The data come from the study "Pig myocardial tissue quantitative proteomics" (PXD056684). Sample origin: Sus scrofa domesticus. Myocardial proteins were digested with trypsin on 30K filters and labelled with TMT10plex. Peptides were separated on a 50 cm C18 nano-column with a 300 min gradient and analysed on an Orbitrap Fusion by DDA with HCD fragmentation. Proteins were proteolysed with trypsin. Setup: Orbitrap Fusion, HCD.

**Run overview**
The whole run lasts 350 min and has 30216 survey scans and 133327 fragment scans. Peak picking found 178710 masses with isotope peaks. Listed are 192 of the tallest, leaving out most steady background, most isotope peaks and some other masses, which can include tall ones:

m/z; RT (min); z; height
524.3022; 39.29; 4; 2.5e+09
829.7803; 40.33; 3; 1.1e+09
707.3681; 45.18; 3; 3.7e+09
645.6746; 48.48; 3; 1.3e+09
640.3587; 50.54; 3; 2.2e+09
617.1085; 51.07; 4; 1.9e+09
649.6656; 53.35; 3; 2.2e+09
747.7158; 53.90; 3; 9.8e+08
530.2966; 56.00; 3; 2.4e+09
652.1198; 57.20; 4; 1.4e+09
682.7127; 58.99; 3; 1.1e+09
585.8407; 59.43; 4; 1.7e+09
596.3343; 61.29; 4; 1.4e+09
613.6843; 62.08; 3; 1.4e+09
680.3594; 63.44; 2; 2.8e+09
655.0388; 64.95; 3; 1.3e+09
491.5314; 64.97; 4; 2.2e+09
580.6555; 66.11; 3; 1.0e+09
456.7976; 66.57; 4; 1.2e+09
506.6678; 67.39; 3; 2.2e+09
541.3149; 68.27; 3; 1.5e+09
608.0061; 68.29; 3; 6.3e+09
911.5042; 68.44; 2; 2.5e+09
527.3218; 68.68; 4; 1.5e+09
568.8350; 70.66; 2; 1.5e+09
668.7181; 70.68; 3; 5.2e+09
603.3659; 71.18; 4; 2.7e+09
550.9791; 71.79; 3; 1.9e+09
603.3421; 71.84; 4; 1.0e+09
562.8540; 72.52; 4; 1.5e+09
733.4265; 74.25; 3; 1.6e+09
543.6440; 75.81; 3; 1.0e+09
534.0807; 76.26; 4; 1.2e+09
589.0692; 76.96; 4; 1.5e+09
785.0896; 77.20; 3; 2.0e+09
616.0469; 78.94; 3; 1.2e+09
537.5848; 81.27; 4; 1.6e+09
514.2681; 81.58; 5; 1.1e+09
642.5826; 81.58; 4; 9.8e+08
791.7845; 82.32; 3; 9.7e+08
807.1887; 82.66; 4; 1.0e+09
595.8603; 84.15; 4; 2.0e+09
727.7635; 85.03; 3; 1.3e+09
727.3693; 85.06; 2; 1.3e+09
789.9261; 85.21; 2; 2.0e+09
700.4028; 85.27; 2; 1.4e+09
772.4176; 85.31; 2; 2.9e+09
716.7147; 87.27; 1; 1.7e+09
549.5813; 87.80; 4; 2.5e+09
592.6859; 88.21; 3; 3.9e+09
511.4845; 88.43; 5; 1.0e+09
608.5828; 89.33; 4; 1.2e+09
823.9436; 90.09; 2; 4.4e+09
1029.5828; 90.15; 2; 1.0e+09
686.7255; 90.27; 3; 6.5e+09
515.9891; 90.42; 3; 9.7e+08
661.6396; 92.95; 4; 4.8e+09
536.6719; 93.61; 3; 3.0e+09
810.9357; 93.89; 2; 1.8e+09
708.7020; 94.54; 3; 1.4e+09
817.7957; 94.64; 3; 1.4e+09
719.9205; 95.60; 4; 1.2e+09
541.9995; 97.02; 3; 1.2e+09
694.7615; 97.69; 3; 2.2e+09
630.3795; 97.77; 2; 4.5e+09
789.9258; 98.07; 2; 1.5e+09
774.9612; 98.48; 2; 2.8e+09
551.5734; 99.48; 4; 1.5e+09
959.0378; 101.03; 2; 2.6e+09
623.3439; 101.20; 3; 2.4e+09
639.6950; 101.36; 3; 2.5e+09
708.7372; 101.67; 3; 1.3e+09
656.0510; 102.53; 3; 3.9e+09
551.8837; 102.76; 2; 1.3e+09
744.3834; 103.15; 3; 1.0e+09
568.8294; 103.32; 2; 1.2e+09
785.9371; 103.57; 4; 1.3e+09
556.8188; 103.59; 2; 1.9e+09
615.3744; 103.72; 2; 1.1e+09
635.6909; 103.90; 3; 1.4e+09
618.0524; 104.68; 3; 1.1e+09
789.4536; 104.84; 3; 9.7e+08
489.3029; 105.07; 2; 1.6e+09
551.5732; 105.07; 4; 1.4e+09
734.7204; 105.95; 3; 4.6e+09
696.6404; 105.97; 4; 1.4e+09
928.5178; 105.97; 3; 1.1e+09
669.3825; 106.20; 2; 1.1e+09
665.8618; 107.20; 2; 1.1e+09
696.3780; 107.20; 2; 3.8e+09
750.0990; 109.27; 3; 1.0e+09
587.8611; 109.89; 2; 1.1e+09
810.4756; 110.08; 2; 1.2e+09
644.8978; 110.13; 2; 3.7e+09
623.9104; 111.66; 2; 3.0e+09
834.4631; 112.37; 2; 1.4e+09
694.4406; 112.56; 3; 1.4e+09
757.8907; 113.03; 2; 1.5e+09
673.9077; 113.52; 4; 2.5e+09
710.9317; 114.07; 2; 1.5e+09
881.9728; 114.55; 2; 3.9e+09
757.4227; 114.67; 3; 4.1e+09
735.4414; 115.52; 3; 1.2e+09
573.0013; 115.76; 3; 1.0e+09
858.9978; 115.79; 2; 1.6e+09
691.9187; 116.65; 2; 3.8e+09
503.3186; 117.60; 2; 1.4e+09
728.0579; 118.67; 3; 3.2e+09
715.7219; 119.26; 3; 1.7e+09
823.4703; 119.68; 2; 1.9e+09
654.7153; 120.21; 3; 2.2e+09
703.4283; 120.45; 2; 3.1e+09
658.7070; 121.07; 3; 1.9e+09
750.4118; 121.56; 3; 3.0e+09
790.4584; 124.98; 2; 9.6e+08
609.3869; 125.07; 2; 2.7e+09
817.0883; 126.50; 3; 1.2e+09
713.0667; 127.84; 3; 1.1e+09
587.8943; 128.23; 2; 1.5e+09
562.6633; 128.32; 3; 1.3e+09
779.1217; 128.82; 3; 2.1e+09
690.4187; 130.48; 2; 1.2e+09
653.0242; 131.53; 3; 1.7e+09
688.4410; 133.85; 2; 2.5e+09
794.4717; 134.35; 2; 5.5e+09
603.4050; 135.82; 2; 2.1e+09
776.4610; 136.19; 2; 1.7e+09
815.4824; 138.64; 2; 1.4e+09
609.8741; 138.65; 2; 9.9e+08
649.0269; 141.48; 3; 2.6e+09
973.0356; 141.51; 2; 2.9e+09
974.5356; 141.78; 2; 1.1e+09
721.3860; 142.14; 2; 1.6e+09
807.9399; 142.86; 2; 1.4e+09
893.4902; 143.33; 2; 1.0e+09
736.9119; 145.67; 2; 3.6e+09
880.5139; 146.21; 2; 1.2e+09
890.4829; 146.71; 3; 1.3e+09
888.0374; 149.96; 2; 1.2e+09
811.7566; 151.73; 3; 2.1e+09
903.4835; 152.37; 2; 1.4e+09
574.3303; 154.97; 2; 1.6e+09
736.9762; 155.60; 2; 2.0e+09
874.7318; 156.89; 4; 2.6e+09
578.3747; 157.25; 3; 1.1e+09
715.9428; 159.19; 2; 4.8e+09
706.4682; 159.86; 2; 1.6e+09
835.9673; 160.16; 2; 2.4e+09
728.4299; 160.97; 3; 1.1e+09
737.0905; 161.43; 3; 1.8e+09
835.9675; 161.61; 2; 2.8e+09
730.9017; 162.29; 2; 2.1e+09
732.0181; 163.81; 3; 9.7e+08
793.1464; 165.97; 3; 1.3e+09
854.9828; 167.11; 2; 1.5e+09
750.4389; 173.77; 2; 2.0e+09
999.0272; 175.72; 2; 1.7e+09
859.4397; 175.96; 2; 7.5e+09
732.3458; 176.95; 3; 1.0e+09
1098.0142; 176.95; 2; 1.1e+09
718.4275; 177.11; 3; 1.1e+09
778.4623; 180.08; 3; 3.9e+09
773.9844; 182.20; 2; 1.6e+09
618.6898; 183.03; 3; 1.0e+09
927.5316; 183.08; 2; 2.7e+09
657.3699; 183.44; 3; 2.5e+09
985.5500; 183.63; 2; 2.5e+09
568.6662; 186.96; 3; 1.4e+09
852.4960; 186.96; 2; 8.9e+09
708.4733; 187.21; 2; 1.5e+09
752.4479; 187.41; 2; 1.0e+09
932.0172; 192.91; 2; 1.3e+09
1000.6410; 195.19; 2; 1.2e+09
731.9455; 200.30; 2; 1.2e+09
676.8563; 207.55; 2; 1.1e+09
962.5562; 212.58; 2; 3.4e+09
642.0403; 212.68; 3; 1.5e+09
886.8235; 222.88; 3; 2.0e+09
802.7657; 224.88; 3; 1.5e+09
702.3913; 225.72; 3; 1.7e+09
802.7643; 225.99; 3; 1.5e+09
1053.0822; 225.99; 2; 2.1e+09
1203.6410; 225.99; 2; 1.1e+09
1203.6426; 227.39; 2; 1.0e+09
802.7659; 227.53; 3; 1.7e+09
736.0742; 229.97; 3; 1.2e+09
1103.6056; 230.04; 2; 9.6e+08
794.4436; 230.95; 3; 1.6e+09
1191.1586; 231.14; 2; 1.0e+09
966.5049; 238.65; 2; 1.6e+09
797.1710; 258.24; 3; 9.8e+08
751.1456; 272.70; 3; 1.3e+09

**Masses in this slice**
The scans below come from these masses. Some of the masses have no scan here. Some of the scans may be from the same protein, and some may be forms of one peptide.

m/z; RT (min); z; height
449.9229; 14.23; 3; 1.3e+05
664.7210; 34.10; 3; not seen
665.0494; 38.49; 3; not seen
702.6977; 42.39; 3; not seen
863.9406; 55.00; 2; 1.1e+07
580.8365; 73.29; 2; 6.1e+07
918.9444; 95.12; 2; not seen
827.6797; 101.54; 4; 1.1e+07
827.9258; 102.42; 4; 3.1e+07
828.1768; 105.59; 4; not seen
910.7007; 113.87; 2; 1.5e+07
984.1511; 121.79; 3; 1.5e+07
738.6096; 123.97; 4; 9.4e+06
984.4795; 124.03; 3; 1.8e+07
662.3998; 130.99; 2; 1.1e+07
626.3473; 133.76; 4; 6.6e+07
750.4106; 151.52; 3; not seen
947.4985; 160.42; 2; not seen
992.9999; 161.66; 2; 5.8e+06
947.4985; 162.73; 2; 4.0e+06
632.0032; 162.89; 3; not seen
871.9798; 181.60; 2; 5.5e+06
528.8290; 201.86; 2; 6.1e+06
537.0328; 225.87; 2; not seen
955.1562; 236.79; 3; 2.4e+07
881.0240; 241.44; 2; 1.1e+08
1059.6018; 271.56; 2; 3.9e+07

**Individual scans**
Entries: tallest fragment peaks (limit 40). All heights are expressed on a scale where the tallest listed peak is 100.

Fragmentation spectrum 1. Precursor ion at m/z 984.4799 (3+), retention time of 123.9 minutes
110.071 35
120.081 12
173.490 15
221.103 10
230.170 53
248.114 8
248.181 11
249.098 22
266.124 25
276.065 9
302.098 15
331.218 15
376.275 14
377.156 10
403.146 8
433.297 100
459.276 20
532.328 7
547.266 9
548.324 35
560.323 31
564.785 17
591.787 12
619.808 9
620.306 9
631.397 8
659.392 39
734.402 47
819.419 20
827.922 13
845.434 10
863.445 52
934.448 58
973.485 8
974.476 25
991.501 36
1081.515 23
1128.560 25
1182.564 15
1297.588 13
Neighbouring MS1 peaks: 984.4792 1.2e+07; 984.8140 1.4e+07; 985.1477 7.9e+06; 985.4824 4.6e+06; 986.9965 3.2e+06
Assigned peaks:
376.275 y1 +K[TMT6plex]
433.297 y2 +G
548.324 y3 +D
734.402 y4 +W
863.445 y5 +E
991.501 y6 +Q
1128.560 y7 +H
564.785 y7^2
827.922 y12^2
331.218 b1 +[TMT6plex]-T
459.276 b2 +Q
560.323 b3 +T
659.392 b4 +V
819.419 b5 +C[Carbamidomethyl]
934.448 b6 +D
1081.515 b7 +F
1182.564 b8 +T
1297.588 b9 +N[Deamidated]
845.434 y5-18
973.485 y6-18
974.476 y6-17
619.808 y8-18^2
620.306 y8-17^2
532.328 a3
631.397 a4
266.124 internal-QH
276.065 internal-C[Carbamidomethyl]D
302.098 internal-N[Deamidated]GE
403.146 internal-TN[Deamidated]GE
110.071 immonium H
120.081 immonium F
230.170 whole tag
Peptide call: [TMT6plex]-TQTVC[Carbamidomethyl]DFTN[Deamidated]GELVQHQEWDGK[TMT6plex] (98%)

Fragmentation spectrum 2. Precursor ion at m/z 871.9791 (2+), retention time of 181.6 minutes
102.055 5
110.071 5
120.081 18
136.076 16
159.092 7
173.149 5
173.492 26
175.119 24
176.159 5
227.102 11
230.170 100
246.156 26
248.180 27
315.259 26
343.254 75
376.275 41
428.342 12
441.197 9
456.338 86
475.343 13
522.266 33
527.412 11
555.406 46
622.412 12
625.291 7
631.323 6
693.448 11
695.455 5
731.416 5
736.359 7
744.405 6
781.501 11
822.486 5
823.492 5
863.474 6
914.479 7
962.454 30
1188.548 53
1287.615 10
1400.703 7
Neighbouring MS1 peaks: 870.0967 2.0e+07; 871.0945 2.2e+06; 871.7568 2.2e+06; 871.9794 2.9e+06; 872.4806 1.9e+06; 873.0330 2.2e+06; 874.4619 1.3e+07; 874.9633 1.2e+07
Assigned peaks:
175.119 y1 +R
246.156 y2 +A
522.266 y4 +FE
736.359 y6 +VD
962.454 y8 +PE
1188.548 y10 +PE
1287.615 y11 +V
1400.703 y12 +L
343.254 b1 +[TMT6plex]-L
456.338 b2 +L
555.406 b3 +V
781.501 b5 +PE
315.259 a1
428.342 a2
527.412 a3
227.102 internal-PE
441.197 internal-PEVD
102.055 immonium E
120.081 immonium F
230.170 whole tag
Peptide call: [TMT6plex]-LLVPEPEVDFEAR (99%)

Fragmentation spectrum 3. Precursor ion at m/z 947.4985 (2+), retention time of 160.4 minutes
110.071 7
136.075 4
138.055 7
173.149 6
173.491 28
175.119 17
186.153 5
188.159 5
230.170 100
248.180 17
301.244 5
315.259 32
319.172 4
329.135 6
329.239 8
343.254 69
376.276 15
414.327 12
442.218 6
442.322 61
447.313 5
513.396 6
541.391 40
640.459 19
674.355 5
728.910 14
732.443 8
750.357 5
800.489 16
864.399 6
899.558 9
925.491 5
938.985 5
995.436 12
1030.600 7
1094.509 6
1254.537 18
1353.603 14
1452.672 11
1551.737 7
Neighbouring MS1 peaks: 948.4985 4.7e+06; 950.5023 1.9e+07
Assigned peaks:
175.119 y1 +R
750.357 y6
864.399 y7 +N
995.436 y8 +M
1094.509 y9 +V
1254.537 y10 +C[Carbamidomethyl]
1353.603 y11 +V
1452.672 y12 +V
1551.737 y13 +V
343.254 b1 +[TMT6plex]-L
442.322 b2 +V
541.391 b3 +V
640.459 b4 +V
800.489 b5 +C[Carbamidomethyl]
899.558 b6 +V
1030.600 b7 +M
315.259 a1
414.327 a2
513.396 a3
938.985 parent-17^2
230.170 whole tag
Peptide call: [TMT6plex]-LVVVC[Carbamidomethyl]VMNNVTC[Carbamidomethyl]TR (99%)

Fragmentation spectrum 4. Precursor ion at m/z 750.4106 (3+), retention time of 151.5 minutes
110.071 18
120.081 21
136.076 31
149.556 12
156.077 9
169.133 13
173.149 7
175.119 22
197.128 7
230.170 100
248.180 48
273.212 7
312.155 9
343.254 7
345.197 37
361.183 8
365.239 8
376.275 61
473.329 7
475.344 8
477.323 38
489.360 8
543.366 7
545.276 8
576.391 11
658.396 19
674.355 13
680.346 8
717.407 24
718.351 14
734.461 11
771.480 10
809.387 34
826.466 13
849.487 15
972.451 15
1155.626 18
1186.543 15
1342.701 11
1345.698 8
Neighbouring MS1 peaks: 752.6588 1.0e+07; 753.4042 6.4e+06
Assigned peaks:
376.275 y1 +K[TMT6plex]
489.360 y2 +L
543.366 b3 +[TMT6plex]-TVL
658.396 b4 +D
771.480 b5 +L
230.170 whole tag
Peptide call: [TMT6plex]-TVLDLQSSMAGANENLK[TMT6plex] (90%)

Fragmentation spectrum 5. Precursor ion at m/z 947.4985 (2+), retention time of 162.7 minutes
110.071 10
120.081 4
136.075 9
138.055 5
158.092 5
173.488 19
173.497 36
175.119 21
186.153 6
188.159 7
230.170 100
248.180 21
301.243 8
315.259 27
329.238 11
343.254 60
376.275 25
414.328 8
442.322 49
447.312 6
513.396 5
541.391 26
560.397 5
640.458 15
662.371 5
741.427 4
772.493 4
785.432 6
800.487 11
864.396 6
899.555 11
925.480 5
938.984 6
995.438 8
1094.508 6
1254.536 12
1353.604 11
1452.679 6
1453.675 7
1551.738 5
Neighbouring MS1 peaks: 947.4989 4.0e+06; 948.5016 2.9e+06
Same precursor as scan 3, but 2 min later. Shared peaks include that scan's y1, y7, y8, y9, y10, y11, y12 and y13.
Assigned peaks:
175.119 y1 +R
864.396 y7
995.438 y8 +M
1094.508 y9 +V
1254.536 y10 +C[Carbamidomethyl]
1353.604 y11 +V
1452.679 y12 +V
1551.738 y13 +V
343.254 b1 +[TMT6plex]-L
442.322 b2 +V
541.391 b3 +V
640.458 b4 +V
800.487 b5 +C[Carbamidomethyl]
899.555 b6 +V
158.092 y1-17
315.259 a1
414.328 a2
513.396 a3
772.493 a5
938.984 parent-17^2
230.170 whole tag
1453.675 y12 iso1
Peptide call: [TMT6plex]-LVVVC[Carbamidomethyl]VMNNVTC[Carbamidomethyl]TR (99%)

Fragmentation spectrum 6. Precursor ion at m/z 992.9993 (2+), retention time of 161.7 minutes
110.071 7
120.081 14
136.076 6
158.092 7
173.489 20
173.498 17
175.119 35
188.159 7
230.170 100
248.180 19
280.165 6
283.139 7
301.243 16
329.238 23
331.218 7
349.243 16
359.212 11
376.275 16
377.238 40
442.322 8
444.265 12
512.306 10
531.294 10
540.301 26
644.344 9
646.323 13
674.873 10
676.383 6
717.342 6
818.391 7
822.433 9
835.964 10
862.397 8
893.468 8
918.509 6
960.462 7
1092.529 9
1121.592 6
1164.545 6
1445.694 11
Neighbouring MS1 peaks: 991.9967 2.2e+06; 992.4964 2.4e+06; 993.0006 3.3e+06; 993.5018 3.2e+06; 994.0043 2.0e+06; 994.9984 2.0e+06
Assigned peaks:
175.119 y1 +R
1092.529 y10
1445.694 y14
377.238 b1 +[TMT6plex]-F
540.301 b2 +Y
822.433 b5 +PGQ
893.468 b6 +A
158.092 y1-17
349.243 a1
512.306 a2
283.139 internal-PGQ
120.081 immonium F
136.076 immonium Y
230.170 whole tag
Peptide call: [TMT6plex]-FYPGQAPSLAESFADR (90%)
Further peaks fit a co-eluting peptide: [TMT6plex]-ETADTDTAEQVIASFR/2 at m/z 992.00, with b3 531.294, b4 646.323, b6 862.397, y10 1121.592

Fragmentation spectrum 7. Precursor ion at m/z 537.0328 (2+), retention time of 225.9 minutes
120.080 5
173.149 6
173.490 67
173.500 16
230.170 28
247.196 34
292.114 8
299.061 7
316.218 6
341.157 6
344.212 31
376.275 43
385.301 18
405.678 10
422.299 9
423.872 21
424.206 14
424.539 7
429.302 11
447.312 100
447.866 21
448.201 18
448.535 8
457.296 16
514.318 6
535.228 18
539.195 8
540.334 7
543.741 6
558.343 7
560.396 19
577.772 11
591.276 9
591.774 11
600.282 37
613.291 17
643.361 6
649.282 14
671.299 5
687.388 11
Assigned peaks: no ion series assigned
Peptide call: none found

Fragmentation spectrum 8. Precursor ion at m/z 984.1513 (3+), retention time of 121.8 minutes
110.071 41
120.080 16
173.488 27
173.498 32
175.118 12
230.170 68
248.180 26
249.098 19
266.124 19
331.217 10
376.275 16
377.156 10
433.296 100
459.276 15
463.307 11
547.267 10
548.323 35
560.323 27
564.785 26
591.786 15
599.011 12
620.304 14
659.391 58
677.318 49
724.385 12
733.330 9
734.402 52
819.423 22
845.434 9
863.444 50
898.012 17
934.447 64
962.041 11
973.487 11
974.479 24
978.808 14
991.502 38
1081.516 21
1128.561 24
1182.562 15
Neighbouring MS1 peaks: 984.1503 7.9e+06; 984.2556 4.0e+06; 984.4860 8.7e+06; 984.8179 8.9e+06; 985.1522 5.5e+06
Compared with scan 1, the neutral mass is about 0.99 Da lighter. The peaks in common include scan 1's y1, y2, y3, y4, y5, y6, y7 and y7^2.
Assigned peaks:
376.275 y1 +K[TMT6plex]
433.296 y2 +G
548.323 y3 +D
734.402 y4 +W
863.444 y5 +E
991.502 y6 +Q
1128.561 y7 +H
564.785 y7^2
331.217 b1 +[TMT6plex]-T
459.276 b2 +Q
560.323 b3 +T
659.391 b4 +V
819.423 b5 +C[Carbamidomethyl]
934.447 b6 +D
1081.516 b7 +F
1182.562 b8 +T
845.434 y5-18
973.487 y6-18
974.479 y6-17
620.304 y8-17^2
266.124 internal-QH
110.071 immonium H
120.080 immonium F
230.170 whole tag
Peptide call: [TMT6plex]-TQTVC[Carbamidomethyl]DFTNGELVQHQEWDGK[TMT6plex] (99%)

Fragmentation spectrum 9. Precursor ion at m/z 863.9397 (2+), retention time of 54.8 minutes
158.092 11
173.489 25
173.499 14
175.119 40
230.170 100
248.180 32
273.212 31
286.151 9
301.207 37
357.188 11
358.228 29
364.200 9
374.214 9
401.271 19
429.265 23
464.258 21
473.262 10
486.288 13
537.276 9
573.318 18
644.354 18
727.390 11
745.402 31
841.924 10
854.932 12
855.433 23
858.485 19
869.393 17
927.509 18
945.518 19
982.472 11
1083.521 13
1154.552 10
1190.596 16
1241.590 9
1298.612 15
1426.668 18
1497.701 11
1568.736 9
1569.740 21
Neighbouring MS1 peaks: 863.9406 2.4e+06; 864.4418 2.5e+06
Assigned peaks: no ion series assigned
Peptide call: not identified

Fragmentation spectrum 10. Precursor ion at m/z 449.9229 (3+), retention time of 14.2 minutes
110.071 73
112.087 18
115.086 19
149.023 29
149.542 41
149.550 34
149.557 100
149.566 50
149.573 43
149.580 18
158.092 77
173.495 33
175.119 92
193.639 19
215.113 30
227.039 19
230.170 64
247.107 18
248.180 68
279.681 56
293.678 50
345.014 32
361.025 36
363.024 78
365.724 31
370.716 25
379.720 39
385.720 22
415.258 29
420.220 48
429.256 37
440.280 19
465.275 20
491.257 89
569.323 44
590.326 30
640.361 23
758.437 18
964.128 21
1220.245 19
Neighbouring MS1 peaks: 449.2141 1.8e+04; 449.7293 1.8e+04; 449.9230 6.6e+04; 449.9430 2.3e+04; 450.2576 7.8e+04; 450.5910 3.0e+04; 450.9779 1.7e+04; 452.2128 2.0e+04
Assigned peaks:
175.119 y1 +R
420.220 y4 +STG
491.257 y5 +A
590.326 y6 +V
193.639 b1^2 +[TMT6plex]-R
293.678 b3^2 +AE
758.437 b5 +AT
379.720 b5^2
429.256 b6^2 +V
158.092 y1-17
215.113 y2-17
440.280 b2-17
569.323 b3-17
640.361 b4-17
370.716 b5-18^2
112.087 immonium R-17
230.170 whole tag
Peptide call: [TMT6plex]-RAEATVASTGR (99%)

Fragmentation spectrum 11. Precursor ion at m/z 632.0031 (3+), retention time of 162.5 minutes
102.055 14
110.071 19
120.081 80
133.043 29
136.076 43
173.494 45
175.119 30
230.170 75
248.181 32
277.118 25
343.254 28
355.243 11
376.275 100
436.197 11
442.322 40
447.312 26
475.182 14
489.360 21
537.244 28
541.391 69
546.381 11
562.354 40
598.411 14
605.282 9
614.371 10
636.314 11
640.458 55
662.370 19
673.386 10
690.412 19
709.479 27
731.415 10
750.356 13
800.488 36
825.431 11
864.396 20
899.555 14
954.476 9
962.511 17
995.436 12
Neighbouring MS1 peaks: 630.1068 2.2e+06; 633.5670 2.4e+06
The same neutral mass as scan 3, at another charge, but 2 min later. The peaks in common include that scan's b3, b4, b5, b6, y1, y6, y7 and y8.
Assigned peaks:
175.119 y1 +R
436.197 y3 +C[Carbamidomethyl]T
537.244 y4 +T
636.314 y5 +V
750.356 y6 +N
864.396 y7 +N
995.436 y8 +M
343.254 b1 +[TMT6plex]-L
442.322 b2 +V
541.391 b3 +V
640.458 b4 +V
800.488 b5 +C[Carbamidomethyl]
899.555 b6 +V
133.043 immonium C(cam)
230.170 whole tag
Peptide call: [TMT6plex]-LVVVC[Carbamidomethyl]VMNNVTC[Carbamidomethyl]TR (99%)

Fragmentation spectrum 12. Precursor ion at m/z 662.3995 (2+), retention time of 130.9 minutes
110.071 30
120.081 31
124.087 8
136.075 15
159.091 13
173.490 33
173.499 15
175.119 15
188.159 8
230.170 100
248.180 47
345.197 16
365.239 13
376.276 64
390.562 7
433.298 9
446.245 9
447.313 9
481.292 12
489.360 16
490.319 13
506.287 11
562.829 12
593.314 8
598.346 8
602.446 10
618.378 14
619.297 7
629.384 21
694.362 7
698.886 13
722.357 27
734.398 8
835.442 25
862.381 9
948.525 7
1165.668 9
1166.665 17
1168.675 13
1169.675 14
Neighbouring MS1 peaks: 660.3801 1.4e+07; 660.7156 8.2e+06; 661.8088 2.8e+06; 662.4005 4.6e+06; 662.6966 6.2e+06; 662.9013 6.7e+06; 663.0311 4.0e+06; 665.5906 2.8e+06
Assigned peaks:
376.276 y1 +K[TMT6plex]
489.360 y2 +L
602.446 y3 +L
345.197 b1 +[TMT6plex]-D
446.245 b2 +T
593.314 b3 +F
722.357 b4 +E
835.442 b5 +L
948.525 b6 +L
694.362 a4
120.081 immonium F
230.170 whole tag
Peptide call: [TMT6plex]-DTFELLK[TMT6plex] (99%)

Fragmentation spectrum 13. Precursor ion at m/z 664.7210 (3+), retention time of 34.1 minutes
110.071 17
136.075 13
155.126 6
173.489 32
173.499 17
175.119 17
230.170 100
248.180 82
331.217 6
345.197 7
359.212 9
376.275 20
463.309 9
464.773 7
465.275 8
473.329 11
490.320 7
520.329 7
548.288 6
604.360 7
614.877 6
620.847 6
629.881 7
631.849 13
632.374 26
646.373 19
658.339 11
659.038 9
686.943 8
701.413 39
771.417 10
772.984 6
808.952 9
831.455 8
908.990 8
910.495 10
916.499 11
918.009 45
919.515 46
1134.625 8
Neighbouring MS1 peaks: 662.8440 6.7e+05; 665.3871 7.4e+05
Assigned peaks:
376.275 y1 +K[TMT6plex]
490.320 y2 +N
604.360 y3 +N
701.413 y4 +P
359.212 b1 +[TMT6plex]-E
658.339 b4 +QGN
771.417 b5 +I
646.373 b7^2 +YK[TMT6plex]
331.217 a1
136.075 immonium Y
230.170 whole tag
Peptide call: [TMT6plex]-EQGNIYK[TMT6plex]PNNK[TMT6plex] (99%)

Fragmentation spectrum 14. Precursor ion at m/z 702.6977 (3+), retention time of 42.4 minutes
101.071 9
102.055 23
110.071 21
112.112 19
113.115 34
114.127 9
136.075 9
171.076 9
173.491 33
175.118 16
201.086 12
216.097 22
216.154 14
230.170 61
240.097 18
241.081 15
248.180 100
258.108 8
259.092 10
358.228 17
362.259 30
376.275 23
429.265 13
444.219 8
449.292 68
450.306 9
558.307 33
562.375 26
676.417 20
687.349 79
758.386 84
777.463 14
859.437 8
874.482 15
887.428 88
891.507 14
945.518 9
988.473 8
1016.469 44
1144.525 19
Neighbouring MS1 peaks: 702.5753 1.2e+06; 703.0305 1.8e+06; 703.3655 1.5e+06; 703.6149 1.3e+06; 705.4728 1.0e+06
Assigned peaks:
376.275 y1 +K[TMT6plex]
562.375 y3 +VS
676.417 y4 +N
777.463 y5 +T
891.507 y6 +N
358.228 b1 +[TMT6plex]-Q
429.265 b2 +A
558.307 b3 +E
687.349 b4 +E
758.386 b5 +A
887.428 b6 +E
1016.469 b7 +E
1144.525 b8 +Q
874.482 y6-17
945.518 y7-17
859.437 a6
988.473 a7
201.086 internal-AE
216.097 internal-NT
240.097 internal-EQ-18
241.081 internal-EE-18
258.108 internal-EQ
259.092 internal-EE
101.071 immonium Q
102.055 immonium E
230.170 whole tag
Peptide call: [TMT6plex]-QAEEAEEQANTNVSK[TMT6plex] (75%)

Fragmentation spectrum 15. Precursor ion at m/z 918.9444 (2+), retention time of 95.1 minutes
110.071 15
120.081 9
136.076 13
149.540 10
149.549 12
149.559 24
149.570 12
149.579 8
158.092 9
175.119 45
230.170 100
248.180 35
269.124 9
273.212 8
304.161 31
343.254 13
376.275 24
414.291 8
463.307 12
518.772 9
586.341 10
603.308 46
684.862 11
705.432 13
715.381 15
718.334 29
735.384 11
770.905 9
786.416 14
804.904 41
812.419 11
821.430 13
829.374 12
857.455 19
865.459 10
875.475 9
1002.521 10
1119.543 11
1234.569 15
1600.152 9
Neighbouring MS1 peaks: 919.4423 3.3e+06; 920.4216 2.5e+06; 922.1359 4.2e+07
Assigned peaks:
175.119 y1 +R
304.161 y2 +E
603.308 y5 +AVE
718.334 y6 +D
804.904 y12^2
586.341 b3 +[Acetyl]-ADK[TMT6plex]
715.381 b4 +E
786.416 b5 +A
857.455 b6 +A
1119.543 b8 +FD
1234.569 b9 +D
158.092 y1-17
120.081 immonium F
230.170 whole tag
Peptide call: [Acetyl]-ADK[TMT6plex]EAAFDDAVEER (99%)

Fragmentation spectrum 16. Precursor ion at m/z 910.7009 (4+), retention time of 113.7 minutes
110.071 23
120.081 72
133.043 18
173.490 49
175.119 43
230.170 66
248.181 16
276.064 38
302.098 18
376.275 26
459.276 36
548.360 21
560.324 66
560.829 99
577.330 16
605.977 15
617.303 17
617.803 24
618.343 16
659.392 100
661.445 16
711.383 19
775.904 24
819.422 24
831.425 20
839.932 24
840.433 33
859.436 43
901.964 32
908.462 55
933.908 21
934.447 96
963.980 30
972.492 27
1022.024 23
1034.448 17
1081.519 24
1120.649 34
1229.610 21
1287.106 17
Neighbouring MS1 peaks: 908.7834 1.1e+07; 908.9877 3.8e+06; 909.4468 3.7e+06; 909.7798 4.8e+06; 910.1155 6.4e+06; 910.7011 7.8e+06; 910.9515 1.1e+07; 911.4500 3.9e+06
Assigned peaks:
175.119 y1 +R
577.330 y5
1120.649 y8 +GK[TMT6plex]E
560.829 y8^2
618.343 y9^2 +D
711.383 y10^2 +W
775.904 y11^2 +E
839.932 y12^2 +Q
908.462 y13^2 +H
605.977 y13^3
972.492 y14^2 +Q
1022.024 y15^2 +V
459.276 b2 +[TMT6plex]-TQ
560.324 b3 +T
659.392 b4 +V
819.422 b5 +C[Carbamidomethyl]
934.447 b6 +D
1081.519 b7 +F
831.425 y12-17^2
963.980 y14-17^2
276.064 internal-C[Carbamidomethyl]D
302.098 internal-N[Deamidated]GE
110.071 immonium H
120.081 immonium F
133.043 immonium C(cam)
230.170 whole tag
840.433 y12^2 iso1
Peptide call: [TMT6plex]-TQTVC[Carbamidomethyl]DFTN[Deamidated]GELVQHQEWDGK[TMT6plex]ESTITR as its M+1 isotope (90%)

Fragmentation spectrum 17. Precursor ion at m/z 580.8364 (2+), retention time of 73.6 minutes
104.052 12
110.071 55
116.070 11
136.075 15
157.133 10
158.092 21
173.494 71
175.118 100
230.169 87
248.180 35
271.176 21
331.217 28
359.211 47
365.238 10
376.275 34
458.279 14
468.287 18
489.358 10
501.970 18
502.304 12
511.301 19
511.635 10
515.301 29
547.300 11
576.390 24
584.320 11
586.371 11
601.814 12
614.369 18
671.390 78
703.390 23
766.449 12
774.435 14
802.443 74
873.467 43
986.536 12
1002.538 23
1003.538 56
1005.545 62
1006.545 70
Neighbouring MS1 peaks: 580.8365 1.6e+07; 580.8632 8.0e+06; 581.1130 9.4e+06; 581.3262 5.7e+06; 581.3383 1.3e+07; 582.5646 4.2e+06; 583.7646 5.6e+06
Assigned peaks:
175.118 y1 +R
547.300 y5
703.390 y7 +GV
359.211 b1 +[TMT6plex]-E
458.279 b2 +V
515.301 b3 +G
614.369 b4 +V
671.390 b5 +G
873.467 b7 +MA
158.092 y1-17
271.176 y2-17
331.217 a1
586.371 a4
104.052 immonium M
230.169 whole tag
Peptide call: [TMT6plex]-EVGVGMALR (99%)

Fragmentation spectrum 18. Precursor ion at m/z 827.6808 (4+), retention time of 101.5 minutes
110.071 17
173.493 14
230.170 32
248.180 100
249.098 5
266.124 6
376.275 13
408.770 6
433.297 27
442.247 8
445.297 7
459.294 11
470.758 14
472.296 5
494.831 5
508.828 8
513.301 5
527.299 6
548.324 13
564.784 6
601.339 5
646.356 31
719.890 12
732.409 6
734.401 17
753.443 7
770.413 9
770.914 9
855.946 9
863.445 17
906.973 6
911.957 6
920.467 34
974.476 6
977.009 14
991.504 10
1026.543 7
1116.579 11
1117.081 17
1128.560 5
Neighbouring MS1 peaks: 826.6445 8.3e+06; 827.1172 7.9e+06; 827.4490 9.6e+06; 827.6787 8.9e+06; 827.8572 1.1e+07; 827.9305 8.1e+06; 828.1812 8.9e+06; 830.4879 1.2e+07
Relative to scan 8, this peptide measures about 357.26 Da heavier. Recurring here: that scan's y1, y2, y3, y4, y5, y6, y7 and y7^2.
Assigned peaks:
376.275 y1 +K[TMT6plex]
433.297 y2 +G
548.324 y3 +D
734.401 y4 +W
863.445 y5 +E
991.504 y6 +Q
1128.560 y7 +H
564.784 y7^2
408.770 b3^2 +[TMT6plex]-K[TMT6plex]TQ
459.294 b4^2 +T
508.828 b5^2 +V
646.356 b7^2 +C[Carbamidomethyl]D
719.890 b8^2 +F
770.413 b9^2 +T
855.946 b11^2 +NG
920.467 b12^2 +E
977.009 b13^2 +L
1026.543 b14^2 +V
974.476 y6-17
911.957 b12-17^2
266.124 internal-QH
110.071 immonium H
230.170 whole tag
770.914 b9^2 iso1
Peptide call: [TMT6plex]-K[TMT6plex]TQTVC[Carbamidomethyl]DFTNGELVQHQEWDGK[TMT6plex] (99%)

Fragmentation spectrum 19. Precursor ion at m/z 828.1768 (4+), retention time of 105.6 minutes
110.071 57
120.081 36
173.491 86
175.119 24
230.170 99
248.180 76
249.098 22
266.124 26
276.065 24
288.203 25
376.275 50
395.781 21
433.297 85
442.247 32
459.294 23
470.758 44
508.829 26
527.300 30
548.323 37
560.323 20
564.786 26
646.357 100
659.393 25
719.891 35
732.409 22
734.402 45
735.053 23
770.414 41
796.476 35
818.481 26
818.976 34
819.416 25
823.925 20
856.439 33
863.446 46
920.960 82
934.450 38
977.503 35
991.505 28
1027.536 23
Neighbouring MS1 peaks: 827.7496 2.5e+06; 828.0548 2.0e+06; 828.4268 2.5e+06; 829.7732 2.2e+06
Assigned peaks:
376.275 y1 +K[TMT6plex]
433.297 y2 +G
548.323 y3 +D
734.402 y4 +W
863.446 y5 +E
991.505 y6 +Q
564.786 y7^2 +H
459.294 b4^2
508.829 b5^2 +V
646.357 b7^2 +C[Carbamidomethyl]D
719.891 b8^2 +F
770.414 b9^2 +T
856.439 b11^2 +N[Deamidated]G
920.960 b12^2 +E
977.503 b13^2 +L
819.416 b10-17^2
266.124 internal-QH
276.065 internal-C[Carbamidomethyl]D
110.071 immonium H
120.081 immonium F
230.170 whole tag
Peptide call: [TMT6plex]-K[TMT6plex]TQTVC[Carbamidomethyl]DFTN[Deamidated]GELVQHQEWDGK[TMT6plex] as its M+1 isotope (90%)

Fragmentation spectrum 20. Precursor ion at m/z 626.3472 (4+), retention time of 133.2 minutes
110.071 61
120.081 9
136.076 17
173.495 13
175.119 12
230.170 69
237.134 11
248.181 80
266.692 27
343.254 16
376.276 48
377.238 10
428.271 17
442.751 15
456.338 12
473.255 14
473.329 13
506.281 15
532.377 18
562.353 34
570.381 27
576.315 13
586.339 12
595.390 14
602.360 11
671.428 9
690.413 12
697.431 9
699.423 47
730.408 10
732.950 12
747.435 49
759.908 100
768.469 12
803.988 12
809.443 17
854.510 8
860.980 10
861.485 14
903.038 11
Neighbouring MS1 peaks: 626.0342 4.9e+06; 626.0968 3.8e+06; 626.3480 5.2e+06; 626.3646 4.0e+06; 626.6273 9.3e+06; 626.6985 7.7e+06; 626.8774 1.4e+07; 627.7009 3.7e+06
Assigned peaks: no ion series assigned
Peptide call: none found

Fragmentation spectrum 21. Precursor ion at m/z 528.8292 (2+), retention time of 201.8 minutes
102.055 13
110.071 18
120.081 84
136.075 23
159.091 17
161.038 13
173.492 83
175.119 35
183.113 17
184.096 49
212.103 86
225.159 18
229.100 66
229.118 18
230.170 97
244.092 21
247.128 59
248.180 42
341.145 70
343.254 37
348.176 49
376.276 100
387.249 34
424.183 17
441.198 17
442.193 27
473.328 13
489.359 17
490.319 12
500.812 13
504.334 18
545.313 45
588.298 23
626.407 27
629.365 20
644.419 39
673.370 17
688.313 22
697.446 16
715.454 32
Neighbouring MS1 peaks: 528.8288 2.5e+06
Assigned peaks: no ion series assigned
Peptide call: unknown

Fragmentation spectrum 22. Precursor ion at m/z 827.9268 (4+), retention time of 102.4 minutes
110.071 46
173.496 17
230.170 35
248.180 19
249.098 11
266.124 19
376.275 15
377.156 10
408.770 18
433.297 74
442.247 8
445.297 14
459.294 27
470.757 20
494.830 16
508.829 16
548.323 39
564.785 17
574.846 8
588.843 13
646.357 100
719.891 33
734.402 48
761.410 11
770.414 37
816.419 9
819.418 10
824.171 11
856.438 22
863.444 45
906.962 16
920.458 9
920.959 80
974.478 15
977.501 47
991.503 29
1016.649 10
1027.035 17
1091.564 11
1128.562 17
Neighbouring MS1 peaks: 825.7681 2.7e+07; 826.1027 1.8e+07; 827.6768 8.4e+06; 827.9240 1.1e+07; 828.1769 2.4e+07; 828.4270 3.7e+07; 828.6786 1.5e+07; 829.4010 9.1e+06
Relative to scan 18, this peptide measures about 0.98 Da heavier. Shared peaks include that scan's y1, y2, y3, y4, y5, y6, y7 and y7^2. Shifted by that mass, divided by the ion's charge: that scan's b11^2 to 856.438, b12^2 to 920.959, b13^2 to 977.501, b14^2 to 1027.035.
Assigned peaks:
376.275 y1 +K[TMT6plex]
433.297 y2 +G
548.323 y3 +D
734.402 y4 +W
863.444 y5 +E
991.503 y6 +Q
1128.562 y7 +H
564.785 y7^2
408.770 b3^2 +[TMT6plex]-K[TMT6plex]TQ
459.294 b4^2 +T
1016.649 b5 +V
508.829 b5^2
588.843 b6^2 +C[Carbamidomethyl]
646.357 b7^2 +D
719.891 b8^2 +F
770.414 b9^2 +T
856.438 b11^2 +N[Deamidated]G
920.959 b12^2 +E
977.501 b13^2 +L
1027.035 b14^2 +V
974.478 y6-17
761.410 b9-18^2
819.418 b10-17^2
266.124 internal-QH
110.071 immonium H
230.170 whole tag
Peptide call: [TMT6plex]-K[TMT6plex]TQTVC[Carbamidomethyl]DFTN[Deamidated]GELVQHQEWDGK[TMT6plex] (95%)

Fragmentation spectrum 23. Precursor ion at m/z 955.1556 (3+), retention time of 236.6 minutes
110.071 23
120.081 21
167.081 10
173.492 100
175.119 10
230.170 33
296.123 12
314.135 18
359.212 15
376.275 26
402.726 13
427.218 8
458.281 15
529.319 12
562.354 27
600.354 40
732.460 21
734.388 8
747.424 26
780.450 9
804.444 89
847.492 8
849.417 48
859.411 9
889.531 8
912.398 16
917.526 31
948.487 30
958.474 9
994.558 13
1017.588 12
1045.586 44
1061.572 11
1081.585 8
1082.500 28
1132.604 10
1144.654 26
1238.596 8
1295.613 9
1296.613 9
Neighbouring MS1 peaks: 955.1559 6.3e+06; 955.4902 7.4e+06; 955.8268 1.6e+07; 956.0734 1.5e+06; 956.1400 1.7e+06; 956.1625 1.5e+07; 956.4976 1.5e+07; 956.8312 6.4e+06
Assigned peaks:
376.275 y1 +K[TMT6plex]
562.354 y2 +W
732.460 y4 +GI
847.492 y5 +D
994.558 y6 +F
1081.585 y7 +S
458.281 b2 +[TMT6plex]-ID
734.388 b4 +FE
849.417 b5 +D
948.487 b6 +V
1061.572 b7 +I
1132.604 b8 +A
110.071 immonium H
120.081 immonium F
230.170 whole tag
Peptide call: [TMT6plex]-IDFEDVIAEPEGTHSFDGIWK[TMT6plex] (99%)

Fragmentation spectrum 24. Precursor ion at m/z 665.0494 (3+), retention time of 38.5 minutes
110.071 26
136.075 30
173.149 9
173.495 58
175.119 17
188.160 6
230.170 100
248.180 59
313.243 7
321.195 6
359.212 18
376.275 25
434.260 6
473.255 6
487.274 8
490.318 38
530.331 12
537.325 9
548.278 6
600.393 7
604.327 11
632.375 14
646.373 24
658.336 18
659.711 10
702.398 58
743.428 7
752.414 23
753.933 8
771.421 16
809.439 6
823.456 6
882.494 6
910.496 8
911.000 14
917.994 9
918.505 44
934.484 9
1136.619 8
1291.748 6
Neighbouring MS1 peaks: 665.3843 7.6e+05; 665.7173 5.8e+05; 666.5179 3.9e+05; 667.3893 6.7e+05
Against scan 13, the neutral mass is about 0.99 Da heavier. The peaks in common include that scan's b1, b4, b5, b7^2, y1 and y2. Moved by the same mass: that scan's y4 to 702.398.
Assigned peaks:
376.275 y1 +K[TMT6plex]
490.318 y2 +N
702.398 y4 +PN[Deamidated]
530.331 y5^2 +K[TMT6plex]
753.933 y9^2
359.212 b1 +[TMT6plex]-E
487.274 b2 +Q
658.336 b4 +GN
771.421 b5 +I
934.484 b6 +Y
1291.748 b7 +K[TMT6plex]
646.373 b7^2
752.414 b9^2 +PN[Deamidated]
809.439 b10^2 +N
743.428 a5
136.075 immonium Y
230.170 whole tag
Peptide call: [TMT6plex]-EQGNIYK[TMT6plex]PN[Deamidated]NK[TMT6plex] (98%)

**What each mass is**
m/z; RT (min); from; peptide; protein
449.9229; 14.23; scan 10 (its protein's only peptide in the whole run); [TMT6plex]-RAEATVASTGR; Synaptosomal-associated protein 29 (A0A4X1UYS3) (rests on one peptide)
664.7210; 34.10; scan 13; [TMT6plex]-EQGNIYK[TMT6plex]PNNK[TMT6plex]; CAV1
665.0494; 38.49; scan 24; [TMT6plex]-EQGNIYK[TMT6plex]PN[Deamidated]NK[TMT6plex]; CAV1
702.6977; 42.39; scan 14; [TMT6plex]-QAEEAEEQANTNVSK[TMT6plex] (uncertain); -
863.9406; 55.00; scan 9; unknown; -
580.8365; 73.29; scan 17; [TMT6plex]-EVGVGMALR; Cytosolic fatty-acid binding proteins domain-containing protein (A0A4X1UGF3)
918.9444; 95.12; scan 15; [Acetyl]-ADK[TMT6plex]EAAFDDAVEER; a variant or close relative of RBBP4
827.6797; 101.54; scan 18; [TMT6plex]-K[TMT6plex]TQTVC[Carbamidomethyl]DFTNGELVQHQEWDGK[TMT6plex]; Cytosolic fatty-acid binding proteins domain-containing protein (A0A4X1UGF3)
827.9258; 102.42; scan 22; [TMT6plex]-K[TMT6plex]TQTVC[Carbamidomethyl]DFTN[Deamidated]GELVQHQEWDGK[TMT6plex]; Cytosolic fatty-acid binding proteins domain-containing protein (A0A4X1UGF3)
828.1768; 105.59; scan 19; [TMT6plex]-K[TMT6plex]TQTVC[Carbamidomethyl]DFTN[Deamidated]GELVQHQEWDGK[TMT6plex] as its M+1 isotope; Cytosolic fatty-acid binding proteins domain-containing protein (A0A4X1UGF3)
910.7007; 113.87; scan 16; [TMT6plex]-TQTVC[Carbamidomethyl]DFTN[Deamidated]GELVQHQEWDGK[TMT6plex]ESTITR as its M+1 isotope; Cytosolic fatty-acid binding proteins domain-containing protein (A0A4X1UGF3)
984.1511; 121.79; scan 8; [TMT6plex]-TQTVC[Carbamidomethyl]DFTNGELVQHQEWDGK[TMT6plex]; Cytosolic fatty-acid binding proteins domain-containing protein (A0A4X1UGF3)
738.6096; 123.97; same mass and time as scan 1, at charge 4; [TMT6plex]-TQTVC[Carbamidomethyl]DFTN[Deamidated]GELVQHQEWDGK[TMT6plex]; Cytosolic fatty-acid binding proteins domain-containing protein (A0A4X1UGF3)
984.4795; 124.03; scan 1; [TMT6plex]-TQTVC[Carbamidomethyl]DFTN[Deamidated]GELVQHQEWDGK[TMT6plex]; Cytosolic fatty-acid binding proteins domain-containing protein (A0A4X1UGF3)
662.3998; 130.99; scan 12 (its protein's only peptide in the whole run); [TMT6plex]-DTFELLK[TMT6plex]; PODXL (rests on one peptide)
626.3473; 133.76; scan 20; unknown; -
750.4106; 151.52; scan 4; [TMT6plex]-TVLDLQSSMAGANENLK[TMT6plex]; EMILIN2
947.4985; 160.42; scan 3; [TMT6plex]-LVVVC[Carbamidomethyl]VMNNVTC[Carbamidomethyl]TR; Cytosolic fatty-acid binding proteins domain-containing protein (A0A4X1UGF3)
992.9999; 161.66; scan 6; [TMT6plex]-FYPGQAPSLAESFADR; BCS1L
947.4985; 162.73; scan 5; [TMT6plex]-LVVVC[Carbamidomethyl]VMNNVTC[Carbamidomethyl]TR; Cytosolic fatty-acid binding proteins domain-containing protein (A0A4X1UGF3)
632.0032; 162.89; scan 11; [TMT6plex]-LVVVC[Carbamidomethyl]VMNNVTC[Carbamidomethyl]TR; Cytosolic fatty-acid binding proteins domain-containing protein (A0A4X1UGF3)
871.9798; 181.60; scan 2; [TMT6plex]-LLVPEPEVDFEAR; EMILIN2
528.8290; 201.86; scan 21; unknown; -
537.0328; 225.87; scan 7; unknown; -
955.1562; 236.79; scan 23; [TMT6plex]-IDFEDVIAEPEGTHSFDGIWK[TMT6plex]; CAV1
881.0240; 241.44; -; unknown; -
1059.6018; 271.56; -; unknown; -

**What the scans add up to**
- Scans 1, 3, 5, 8, 11, 16, 17, 18, 19 and 22: 5 peptides of Cytosolic fatty-acid binding proteins domain-containing protein (A0A4X1UGF3). These scans cover residues 124-132, 181-208 and 215-228 of its 234 residues.
- Scans 2 and 4: 2 peptides of EMILIN-2 (EMILIN2, A0A0B8RTQ8). These scans cover residues 119-135 and 361-373 of its 1000 residues.
- Scans 13, 23 and 24: 2 peptides of Caveolin-1 (CAV1, Q6RVA9). These scans cover residues 20-30 and 66-86 of its 178 residues.